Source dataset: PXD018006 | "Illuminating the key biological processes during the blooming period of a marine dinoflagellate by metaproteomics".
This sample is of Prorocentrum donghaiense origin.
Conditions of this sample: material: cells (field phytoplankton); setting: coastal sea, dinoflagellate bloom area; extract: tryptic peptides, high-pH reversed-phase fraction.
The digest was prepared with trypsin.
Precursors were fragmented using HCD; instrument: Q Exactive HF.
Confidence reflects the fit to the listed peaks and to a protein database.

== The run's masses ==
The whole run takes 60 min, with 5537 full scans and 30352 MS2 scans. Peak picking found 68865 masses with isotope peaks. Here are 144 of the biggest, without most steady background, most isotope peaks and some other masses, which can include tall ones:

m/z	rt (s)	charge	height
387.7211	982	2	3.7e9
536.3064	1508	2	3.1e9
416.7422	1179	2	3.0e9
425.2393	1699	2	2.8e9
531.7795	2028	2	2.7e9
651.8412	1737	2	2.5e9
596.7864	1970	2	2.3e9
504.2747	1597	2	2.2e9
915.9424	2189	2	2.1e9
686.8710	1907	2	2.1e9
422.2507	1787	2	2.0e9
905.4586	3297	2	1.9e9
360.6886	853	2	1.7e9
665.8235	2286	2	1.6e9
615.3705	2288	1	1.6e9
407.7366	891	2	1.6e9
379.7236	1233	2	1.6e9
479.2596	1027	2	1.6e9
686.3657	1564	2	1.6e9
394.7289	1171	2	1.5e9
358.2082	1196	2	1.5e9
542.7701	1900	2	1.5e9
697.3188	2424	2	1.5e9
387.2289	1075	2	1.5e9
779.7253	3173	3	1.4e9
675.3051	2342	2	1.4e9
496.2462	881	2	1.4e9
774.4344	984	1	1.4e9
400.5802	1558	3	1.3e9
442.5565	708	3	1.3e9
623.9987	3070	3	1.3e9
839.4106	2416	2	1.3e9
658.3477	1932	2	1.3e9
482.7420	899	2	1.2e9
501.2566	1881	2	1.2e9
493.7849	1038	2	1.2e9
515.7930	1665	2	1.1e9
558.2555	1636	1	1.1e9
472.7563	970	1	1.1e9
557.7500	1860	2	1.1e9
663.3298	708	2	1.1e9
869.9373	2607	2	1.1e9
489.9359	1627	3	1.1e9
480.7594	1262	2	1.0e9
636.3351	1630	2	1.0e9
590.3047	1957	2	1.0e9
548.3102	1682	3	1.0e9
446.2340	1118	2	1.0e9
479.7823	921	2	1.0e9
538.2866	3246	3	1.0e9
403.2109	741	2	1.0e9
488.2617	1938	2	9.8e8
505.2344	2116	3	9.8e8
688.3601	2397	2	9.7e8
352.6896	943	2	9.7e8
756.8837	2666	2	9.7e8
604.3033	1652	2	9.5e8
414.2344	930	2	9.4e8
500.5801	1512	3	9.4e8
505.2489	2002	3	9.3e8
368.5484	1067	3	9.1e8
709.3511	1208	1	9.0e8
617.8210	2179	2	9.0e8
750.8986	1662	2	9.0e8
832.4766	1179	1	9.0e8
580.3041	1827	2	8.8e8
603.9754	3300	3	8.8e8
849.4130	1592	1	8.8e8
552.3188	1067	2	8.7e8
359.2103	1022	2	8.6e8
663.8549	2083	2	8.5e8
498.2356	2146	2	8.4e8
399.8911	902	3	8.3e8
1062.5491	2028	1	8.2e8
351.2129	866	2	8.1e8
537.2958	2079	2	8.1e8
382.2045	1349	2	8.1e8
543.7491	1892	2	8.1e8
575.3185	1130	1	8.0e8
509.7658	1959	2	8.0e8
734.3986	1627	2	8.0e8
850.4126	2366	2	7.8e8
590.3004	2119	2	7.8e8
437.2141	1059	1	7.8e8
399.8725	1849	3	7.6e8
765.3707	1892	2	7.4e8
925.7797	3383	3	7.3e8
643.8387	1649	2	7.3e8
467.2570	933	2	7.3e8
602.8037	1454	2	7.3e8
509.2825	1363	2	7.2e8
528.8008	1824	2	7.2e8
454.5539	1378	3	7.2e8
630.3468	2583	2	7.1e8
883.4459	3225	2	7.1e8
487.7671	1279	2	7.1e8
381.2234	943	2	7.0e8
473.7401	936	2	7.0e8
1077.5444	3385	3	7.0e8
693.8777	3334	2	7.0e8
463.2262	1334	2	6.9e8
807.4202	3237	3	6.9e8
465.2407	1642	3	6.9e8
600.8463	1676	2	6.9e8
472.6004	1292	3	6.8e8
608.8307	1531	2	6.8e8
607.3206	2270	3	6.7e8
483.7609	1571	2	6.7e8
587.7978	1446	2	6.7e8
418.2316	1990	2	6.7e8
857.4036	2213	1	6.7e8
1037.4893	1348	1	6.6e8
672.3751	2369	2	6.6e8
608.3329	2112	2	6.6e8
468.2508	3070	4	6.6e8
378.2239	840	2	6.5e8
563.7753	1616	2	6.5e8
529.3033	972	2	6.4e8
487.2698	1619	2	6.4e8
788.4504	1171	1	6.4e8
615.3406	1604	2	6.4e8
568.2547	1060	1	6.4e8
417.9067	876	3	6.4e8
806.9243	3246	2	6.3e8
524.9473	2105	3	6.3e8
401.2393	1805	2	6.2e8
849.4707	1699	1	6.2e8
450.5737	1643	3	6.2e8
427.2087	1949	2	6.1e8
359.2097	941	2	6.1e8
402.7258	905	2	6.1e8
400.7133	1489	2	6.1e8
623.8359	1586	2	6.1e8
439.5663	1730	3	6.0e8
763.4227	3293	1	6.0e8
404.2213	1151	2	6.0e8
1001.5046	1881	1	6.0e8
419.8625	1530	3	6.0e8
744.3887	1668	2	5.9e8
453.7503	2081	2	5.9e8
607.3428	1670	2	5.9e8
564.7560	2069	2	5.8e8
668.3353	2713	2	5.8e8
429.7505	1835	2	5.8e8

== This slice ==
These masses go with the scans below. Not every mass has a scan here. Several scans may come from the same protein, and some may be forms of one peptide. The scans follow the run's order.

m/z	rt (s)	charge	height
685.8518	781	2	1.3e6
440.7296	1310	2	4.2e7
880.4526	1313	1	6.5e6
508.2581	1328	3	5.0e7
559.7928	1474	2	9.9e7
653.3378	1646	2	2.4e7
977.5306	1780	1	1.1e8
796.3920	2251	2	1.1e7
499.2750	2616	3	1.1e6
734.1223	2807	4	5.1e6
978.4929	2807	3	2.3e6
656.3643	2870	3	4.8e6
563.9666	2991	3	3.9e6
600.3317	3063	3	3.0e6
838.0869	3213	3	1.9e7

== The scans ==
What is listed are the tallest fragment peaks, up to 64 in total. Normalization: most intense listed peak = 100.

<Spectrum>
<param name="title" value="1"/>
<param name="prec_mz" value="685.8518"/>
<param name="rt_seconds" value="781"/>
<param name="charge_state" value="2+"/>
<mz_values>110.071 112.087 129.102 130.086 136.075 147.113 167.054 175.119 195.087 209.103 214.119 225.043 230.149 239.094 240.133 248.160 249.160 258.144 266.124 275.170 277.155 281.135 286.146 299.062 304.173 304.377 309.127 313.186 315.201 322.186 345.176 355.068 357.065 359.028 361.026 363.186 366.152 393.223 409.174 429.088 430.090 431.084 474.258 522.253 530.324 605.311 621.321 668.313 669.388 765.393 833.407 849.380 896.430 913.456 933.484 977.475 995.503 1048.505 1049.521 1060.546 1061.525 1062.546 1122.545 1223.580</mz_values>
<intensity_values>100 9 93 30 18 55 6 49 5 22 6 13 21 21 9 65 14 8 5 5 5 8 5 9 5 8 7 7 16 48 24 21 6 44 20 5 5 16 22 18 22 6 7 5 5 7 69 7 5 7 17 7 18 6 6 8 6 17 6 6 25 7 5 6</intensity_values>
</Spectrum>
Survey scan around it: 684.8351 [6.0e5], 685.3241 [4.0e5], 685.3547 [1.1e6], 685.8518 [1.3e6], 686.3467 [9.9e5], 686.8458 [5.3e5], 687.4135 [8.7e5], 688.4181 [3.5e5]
Peak labels:
147.113: y1
248.160: y2
363.186: y3
605.311: y5
849.380: y7
977.475: y8
1048.505: y9
322.186: b3
393.223: b4
765.393: b7
1122.545: b10
1223.580: b11
129.102: y1-H2O
130.086: y1-NH3
230.149: y2-H2O
345.176: y3-H2O
304.173: b3-H2O
110.071: Imm-H
Possible sequences: {"LAHAKEDIEDTK at M+1": "very strong"}

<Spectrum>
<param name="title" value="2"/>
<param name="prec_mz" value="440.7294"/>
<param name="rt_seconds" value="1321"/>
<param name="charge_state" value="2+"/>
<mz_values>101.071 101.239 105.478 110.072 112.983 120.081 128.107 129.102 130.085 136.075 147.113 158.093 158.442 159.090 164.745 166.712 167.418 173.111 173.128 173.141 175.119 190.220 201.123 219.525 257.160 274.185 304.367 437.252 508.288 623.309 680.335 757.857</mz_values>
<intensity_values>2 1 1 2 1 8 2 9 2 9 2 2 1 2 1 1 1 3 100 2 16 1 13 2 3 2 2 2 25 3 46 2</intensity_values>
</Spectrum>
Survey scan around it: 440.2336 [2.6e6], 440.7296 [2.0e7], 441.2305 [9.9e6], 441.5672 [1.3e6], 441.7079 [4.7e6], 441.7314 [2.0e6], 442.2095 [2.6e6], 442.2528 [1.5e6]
Peak labels:
175.119: y1
274.185: y2
437.252: y3
508.288: y4
623.309: y5
680.335: y6
201.123: b2
158.093: y1-NH3
257.160: y2-NH3
173.128: a2
136.075: Imm-Y
Possible sequences: {"SLGDAYVR": "strong"}

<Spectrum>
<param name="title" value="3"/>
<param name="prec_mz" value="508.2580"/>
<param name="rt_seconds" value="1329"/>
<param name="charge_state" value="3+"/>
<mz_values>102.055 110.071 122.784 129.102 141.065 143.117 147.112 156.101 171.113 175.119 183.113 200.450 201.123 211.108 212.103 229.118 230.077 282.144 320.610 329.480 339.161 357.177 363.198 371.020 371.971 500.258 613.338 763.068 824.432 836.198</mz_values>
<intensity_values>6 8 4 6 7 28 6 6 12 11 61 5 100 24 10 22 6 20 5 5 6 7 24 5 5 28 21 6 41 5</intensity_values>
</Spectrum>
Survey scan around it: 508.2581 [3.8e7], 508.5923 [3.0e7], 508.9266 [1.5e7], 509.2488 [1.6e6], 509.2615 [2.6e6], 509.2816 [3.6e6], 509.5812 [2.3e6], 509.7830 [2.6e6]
Peak labels: -
Possible sequences: unassigned

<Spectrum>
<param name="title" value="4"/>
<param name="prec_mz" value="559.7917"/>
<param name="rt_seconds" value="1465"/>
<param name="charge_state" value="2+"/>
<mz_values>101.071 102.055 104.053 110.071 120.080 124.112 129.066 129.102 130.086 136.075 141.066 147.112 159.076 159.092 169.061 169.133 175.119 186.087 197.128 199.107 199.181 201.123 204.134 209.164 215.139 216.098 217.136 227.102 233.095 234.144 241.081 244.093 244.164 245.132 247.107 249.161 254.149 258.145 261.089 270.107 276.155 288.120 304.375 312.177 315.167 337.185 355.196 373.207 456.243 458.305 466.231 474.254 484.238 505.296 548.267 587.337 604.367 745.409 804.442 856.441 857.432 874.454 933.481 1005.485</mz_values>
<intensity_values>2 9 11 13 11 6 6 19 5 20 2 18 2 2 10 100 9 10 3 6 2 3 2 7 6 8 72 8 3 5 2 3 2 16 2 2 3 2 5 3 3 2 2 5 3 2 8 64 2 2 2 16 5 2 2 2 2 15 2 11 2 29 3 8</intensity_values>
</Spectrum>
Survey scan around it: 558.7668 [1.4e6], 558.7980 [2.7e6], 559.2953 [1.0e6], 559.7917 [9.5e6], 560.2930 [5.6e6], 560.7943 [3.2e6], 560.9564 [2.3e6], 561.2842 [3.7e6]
Peak labels:
147.112: y1
276.155: y2
373.207: y3
474.254: y4
587.337: y5
745.409: y7
874.454: y8
1005.485: y9
245.132: b2
129.102: y1-H2O
130.086: y1-NH3
258.145: y2-H2O
355.196: y3-H2O
456.243: y4-H2O
856.441: y8-H2O
857.432: y8-NH3
217.136: a2
141.066: int(GT-H2O)
159.076: int(GT)
197.128: int(TL-H2O)
199.107: int(TP)
215.139: int(TL)
227.102: int(PE)
233.095: int(ME-CO)
261.089: int(ME)
270.107: int(EGT-H2O)
288.120: int(EGT)
102.055: Imm-E
104.053: Imm-M
Possible sequences: {"LMEGTLTPEK": "very strong"}

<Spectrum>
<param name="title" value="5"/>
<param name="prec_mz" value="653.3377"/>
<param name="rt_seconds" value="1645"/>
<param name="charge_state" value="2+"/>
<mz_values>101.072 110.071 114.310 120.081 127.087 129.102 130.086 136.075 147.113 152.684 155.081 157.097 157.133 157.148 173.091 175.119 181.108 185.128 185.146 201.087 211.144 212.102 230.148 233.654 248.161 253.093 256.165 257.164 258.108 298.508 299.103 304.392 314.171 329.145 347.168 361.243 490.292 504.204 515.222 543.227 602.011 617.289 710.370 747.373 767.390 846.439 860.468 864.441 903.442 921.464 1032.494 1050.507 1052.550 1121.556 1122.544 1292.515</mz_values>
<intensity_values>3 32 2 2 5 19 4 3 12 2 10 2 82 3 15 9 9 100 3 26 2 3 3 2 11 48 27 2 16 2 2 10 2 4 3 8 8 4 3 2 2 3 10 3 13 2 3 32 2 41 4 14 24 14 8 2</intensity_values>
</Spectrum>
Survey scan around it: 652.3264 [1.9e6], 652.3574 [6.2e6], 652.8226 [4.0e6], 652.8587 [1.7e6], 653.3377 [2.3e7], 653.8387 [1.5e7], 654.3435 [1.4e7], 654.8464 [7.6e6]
Peak labels:
147.113: y1
248.161: y2
361.243: y3
490.292: y4
710.370: y6
767.390: y7
864.441: y8
921.464: y9
1050.507: y10
1121.556: y11
185.128: b2
256.165: b3
129.102: y1-H2O
130.086: y1-NH3
230.148: y2-H2O
846.439: y8-H2O
1032.494: y10-H2O
157.133: a2
127.087: int(GP-CO)
155.081: int(GP)
173.091: int(AE-CO)
201.087: int(AE)
212.102: int(GPG)
258.108: int(AEG)
314.171: int(LAE)
504.204: int(PGGYE)
617.289: int(PGGYEL)
136.075: Imm-Y
Possible sequences: {"ALAEGPGGYELTK": "very strong"}

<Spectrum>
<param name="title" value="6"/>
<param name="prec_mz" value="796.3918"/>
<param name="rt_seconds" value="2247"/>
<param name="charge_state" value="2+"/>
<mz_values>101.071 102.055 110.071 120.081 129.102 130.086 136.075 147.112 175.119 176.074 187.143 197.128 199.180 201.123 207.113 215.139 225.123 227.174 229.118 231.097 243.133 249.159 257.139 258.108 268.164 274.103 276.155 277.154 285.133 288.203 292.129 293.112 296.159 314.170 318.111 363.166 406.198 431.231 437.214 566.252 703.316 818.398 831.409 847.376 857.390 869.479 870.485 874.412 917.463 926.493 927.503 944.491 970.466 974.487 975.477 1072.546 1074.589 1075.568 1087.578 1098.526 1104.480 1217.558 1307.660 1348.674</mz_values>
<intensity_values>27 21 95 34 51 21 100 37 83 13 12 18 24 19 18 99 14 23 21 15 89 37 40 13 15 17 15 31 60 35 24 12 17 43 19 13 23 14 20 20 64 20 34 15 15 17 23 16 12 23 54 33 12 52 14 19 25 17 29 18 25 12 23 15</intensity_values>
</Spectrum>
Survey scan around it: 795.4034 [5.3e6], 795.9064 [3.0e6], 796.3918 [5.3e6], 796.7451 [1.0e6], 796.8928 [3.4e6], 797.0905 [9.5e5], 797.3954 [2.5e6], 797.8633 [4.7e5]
Peak labels: -
Possible sequences: unidentified

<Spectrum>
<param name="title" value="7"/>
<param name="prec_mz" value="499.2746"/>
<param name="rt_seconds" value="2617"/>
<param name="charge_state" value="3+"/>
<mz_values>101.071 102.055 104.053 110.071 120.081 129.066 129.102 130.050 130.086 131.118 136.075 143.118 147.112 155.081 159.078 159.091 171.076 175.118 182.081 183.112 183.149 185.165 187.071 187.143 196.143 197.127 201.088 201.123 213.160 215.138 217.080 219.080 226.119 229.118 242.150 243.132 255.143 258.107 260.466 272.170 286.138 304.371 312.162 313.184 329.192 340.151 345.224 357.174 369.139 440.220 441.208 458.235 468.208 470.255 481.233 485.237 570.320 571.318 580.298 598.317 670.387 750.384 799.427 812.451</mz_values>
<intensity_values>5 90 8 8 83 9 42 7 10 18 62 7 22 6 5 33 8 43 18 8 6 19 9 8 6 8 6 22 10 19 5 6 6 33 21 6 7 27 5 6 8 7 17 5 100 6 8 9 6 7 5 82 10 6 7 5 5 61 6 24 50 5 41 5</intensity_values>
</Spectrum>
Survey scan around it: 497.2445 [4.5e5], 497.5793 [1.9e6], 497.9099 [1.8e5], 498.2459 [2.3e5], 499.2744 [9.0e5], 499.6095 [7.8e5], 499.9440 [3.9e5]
Peak labels:
175.118: y1
272.170: y2
329.192: y3
458.235: y4
571.318: y5
670.387: y6
799.427: y7
242.150: b2
313.184: b3
598.317: b6
255.143: y2-NH3
312.162: y3-NH3
440.220: y4-H2O
441.208: y4-NH3
570.320: a6
258.107: int(AGE)
286.138: int(GEV)
357.174: int(AGEV)
101.071: Imm-Q
102.055: Imm-E
Possible sequences: {"LQAGEVVEVLEGPR": "very strong"}

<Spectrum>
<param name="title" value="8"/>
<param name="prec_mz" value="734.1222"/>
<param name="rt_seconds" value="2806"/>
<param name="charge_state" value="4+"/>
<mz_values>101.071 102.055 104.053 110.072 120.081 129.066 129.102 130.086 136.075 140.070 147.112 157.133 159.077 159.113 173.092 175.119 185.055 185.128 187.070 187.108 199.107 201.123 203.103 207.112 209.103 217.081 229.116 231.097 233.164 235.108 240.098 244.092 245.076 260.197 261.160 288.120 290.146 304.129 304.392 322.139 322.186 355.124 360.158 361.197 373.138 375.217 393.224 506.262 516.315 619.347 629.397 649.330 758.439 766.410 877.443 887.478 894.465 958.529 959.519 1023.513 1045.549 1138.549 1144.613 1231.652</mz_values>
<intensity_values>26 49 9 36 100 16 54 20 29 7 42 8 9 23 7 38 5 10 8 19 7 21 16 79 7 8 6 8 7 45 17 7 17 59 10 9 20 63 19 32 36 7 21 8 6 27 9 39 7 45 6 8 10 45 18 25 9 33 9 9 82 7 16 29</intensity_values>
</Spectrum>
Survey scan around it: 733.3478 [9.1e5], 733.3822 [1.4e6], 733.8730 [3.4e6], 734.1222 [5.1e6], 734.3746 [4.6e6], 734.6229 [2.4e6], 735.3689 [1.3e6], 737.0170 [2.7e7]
Peak labels:
147.112: y1
260.197: y2
375.217: y3
506.262: y4
619.347: y5
766.410: y6
894.465: y7
1023.513: y8
1138.549: y9
185.128: b2
322.186: b3
393.224: b4
261.160: b5++
129.102: y1-H2O
130.086: y1-NH3
877.443: y7-NH3
157.133: a2
288.120: int(TAD)
360.158: int(LMD)
101.071: Imm-Q
102.055: Imm-E
104.053: Imm-M
110.072: Imm-H
120.081: Imm-F
Possible sequences: {"LAHAKEDIEDTKASLTADEQFLMDLK at M+1": "very strong"}

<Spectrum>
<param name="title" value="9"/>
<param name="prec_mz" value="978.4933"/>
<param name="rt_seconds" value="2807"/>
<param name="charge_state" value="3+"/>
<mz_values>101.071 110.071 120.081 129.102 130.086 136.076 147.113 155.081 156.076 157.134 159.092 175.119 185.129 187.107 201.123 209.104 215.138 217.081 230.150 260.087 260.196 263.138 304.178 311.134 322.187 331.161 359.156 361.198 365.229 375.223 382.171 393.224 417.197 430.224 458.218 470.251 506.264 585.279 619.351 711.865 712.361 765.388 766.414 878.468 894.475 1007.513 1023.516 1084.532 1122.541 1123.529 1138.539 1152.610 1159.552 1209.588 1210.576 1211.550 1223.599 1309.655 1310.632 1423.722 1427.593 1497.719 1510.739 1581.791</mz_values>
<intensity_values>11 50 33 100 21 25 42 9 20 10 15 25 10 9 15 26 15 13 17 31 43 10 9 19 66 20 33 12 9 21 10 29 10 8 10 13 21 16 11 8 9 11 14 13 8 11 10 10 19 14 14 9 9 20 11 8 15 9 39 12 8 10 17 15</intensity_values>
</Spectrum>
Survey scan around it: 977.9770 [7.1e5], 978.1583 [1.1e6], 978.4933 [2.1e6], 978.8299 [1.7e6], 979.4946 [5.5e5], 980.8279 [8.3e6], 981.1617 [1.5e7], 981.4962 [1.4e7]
Peak labels:
147.113: y1
260.196: y2
375.223: y3
506.264: y4
619.351: y5
766.414: y6
894.475: y7
1023.516: y8
1138.539: y9
1209.588: y10
1310.632: y11
1423.722: y12
712.361: y12++
1510.739: y13
1581.791: y14
1084.532: y19++
185.129: b2
322.187: b3
393.224: b4
765.388: b7
878.468: b8
1007.513: b9
1122.541: b10
1223.599: b11
711.865: b13++
129.102: y1-H2O
130.086: y1-NH3
304.178: b3-H2O
157.134: a2
365.229: a4
201.123: int(SL)
209.104: int(AH)
215.138: int(LT)
217.081: int(DT)
230.150: int(TK)
101.071: Imm-Q
110.071: Imm-H
120.081: Imm-F
Possible sequences: {"LAHAKEDIEDTKASLTADEQFLMDLK at M+1": "very strong"}

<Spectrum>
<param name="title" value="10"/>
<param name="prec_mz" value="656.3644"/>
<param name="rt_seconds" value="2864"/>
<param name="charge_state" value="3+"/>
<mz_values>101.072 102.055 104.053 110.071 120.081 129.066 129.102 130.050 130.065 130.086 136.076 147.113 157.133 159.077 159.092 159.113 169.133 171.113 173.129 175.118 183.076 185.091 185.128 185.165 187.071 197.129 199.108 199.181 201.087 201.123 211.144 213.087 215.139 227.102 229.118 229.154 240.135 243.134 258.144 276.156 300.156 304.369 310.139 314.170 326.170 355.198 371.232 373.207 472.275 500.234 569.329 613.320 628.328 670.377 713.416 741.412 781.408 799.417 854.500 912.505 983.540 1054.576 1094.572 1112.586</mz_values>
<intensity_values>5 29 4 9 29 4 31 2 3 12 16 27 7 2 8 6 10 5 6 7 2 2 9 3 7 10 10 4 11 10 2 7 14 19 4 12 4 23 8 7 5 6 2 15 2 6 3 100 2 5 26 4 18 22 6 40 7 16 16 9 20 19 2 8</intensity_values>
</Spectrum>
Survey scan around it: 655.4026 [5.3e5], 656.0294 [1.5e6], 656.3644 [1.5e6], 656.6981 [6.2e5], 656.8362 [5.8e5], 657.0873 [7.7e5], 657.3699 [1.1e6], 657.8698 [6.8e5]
Peak labels:
147.113: y1
276.156: y2
373.207: y3
472.275: y4
569.329: y5
670.377: y6
799.417: y7
912.505: y8
1112.586: y10
371.232: b3
628.328: b6
741.412: b7
854.500: b8
983.540: b9
1054.576: b10
129.102: y1-H2O
130.086: y1-NH3
258.144: y2-H2O
355.198: y3-H2O
781.408: y7-H2O
1094.572: y10-H2O
713.416: a7
101.072: int(AG-CO)
129.066: int(AG)
157.133: int(AL-CO)
159.077: int(GE-CO)
169.133: int(PV-CO)
171.113: int(TP-CO)
183.076: int(EA-H2O)
185.128: int(AL)
187.071: int(GE)
197.129: int(PV)
199.108: int(TP)
201.087: int(EA)
215.139: int(LE-CO)
227.102: int(PE)
243.134: int(LE)
300.156: int(GEL)
314.170: int(LEA)
326.170: int(VPE)
102.055: Imm-E
Possible sequences: {"KLEAGELIEALETPVPEK at M+1": "very strong"}

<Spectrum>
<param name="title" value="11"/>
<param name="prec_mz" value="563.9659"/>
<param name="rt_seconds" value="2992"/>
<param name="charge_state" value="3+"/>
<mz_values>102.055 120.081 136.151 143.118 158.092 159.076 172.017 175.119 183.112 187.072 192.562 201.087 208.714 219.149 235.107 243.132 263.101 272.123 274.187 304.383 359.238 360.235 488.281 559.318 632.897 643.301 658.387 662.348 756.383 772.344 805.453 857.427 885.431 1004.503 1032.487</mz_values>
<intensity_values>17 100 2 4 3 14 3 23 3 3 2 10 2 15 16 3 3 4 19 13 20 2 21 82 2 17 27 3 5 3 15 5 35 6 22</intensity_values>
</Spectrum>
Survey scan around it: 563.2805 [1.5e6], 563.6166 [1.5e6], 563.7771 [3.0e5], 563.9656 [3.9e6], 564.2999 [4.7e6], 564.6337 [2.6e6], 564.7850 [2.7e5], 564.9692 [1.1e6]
Peak labels: -
Possible sequences: none found

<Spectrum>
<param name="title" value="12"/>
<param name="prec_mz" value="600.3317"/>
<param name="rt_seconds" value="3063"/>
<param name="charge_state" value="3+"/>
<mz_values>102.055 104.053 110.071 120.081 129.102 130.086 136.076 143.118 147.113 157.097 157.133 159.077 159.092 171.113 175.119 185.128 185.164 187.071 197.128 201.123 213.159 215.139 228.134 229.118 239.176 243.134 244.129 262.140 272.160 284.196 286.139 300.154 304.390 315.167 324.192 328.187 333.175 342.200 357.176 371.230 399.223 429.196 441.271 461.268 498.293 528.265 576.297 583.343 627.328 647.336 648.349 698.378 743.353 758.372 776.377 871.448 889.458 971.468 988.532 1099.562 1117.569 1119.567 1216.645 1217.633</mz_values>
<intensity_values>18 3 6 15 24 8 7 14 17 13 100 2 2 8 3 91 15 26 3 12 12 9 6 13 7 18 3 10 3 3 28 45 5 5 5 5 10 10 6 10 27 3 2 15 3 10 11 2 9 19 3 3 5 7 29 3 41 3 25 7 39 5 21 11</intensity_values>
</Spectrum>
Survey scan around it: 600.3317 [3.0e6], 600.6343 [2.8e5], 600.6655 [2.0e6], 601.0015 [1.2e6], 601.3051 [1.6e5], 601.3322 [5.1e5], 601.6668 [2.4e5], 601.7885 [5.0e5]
Peak labels:
147.113: y1
262.140: y2
333.175: y3
461.268: y4
576.297: y5
647.336: y6
776.377: y7
889.458: y8
988.532: y9
1117.569: y10
1216.645: y11
185.128: b2
284.196: b3
583.343: b6
129.102: y1-H2O
130.086: y1-NH3
244.129: y2-H2O
315.167: y3-H2O
758.372: y7-H2O
871.448: y8-H2O
1099.562: y10-H2O
157.133: a2
143.118: int(AV-CO)
157.097: int(VG)
159.077: int(GE-CO)
171.113: int(AV)
185.164: int(LV-CO)
187.071: int(GE)
201.123: int(VE-CO)
213.159: int(LV)
215.139: int(EL-CO)
228.134: int(AVG)
229.118: int(VE)
243.134: int(EL)
286.139: int(VGE)
300.154: int(GEL)
324.192: int(ELV-H2O)
328.187: int(VEV)
342.200: int(ELV)
357.176: int(AVGE)
399.223: int(VGEL)
429.196: int(IEAD)
441.271: int(LVEV)
102.055: Imm-E
Possible sequences: {"LAVGELVEVIEADKADK": "very strong"}

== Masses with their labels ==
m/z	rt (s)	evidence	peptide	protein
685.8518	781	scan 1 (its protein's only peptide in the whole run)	LAHAKEDIEDTK at M+1	Uncharacterized protein (A0ABN9X8A5) (rests on one peptide)
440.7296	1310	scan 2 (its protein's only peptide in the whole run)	SLGDAYVR	Succinate dehydrogenase assembly factor 3 (A0ABN9XEL4) (rests on one peptide)
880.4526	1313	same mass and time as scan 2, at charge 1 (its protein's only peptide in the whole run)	SLGDAYVR	Succinate dehydrogenase assembly factor 3 (A0ABN9XEL4) (rests on one peptide)
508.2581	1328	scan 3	not assigned	-
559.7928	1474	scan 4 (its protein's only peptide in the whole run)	LMEGTLTPEK	Endoplasmic reticulum resident protein 29 (A0ABN9U4R8) (rests on one peptide)
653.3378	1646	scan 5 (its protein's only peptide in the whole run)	ALAEGPGGYELTK	Aminopeptidase N (A0ABN9XZG9) (rests on one peptide)
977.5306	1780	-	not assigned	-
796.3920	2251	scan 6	not assigned	-
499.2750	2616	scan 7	LQAGEVVEVLEGPR	Uncharacterized protein (A0ABN9XRP0)
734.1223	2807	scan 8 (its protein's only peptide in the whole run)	LAHAKEDIEDTKASLTADEQFLMDLK at M+1	Uncharacterized protein (A0ABN9X8A5) (rests on one peptide)
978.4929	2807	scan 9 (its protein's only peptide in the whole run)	LAHAKEDIEDTKASLTADEQFLMDLK at M+1	Uncharacterized protein (A0ABN9X8A5) (rests on one peptide)
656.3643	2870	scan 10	KLEAGELIEALETPVPEK at M+1	Uncharacterized protein (A0ABN9XRP0)
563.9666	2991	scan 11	not assigned	-
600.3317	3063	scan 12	LAVGELVEVIEADKADK	Uncharacterized protein (A0ABN9XRP0)
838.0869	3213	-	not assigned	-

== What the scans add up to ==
- Scans 1, 8 and 9: 2 peptides of Uncharacterized protein (PCOR1329_LOCUS73477, A0ABN9X8A5, Prorocentrum cordatum). These scans cover residues 59-84 of its 452 residues.
- Scans 7, 10 and 12: 3 peptides of Uncharacterized protein (PCOR1329_LOCUS79125, A0ABN9XRP0, Prorocentrum cordatum). These scans cover residues 279-295, 358-371 and 582-599 of its 636 residues.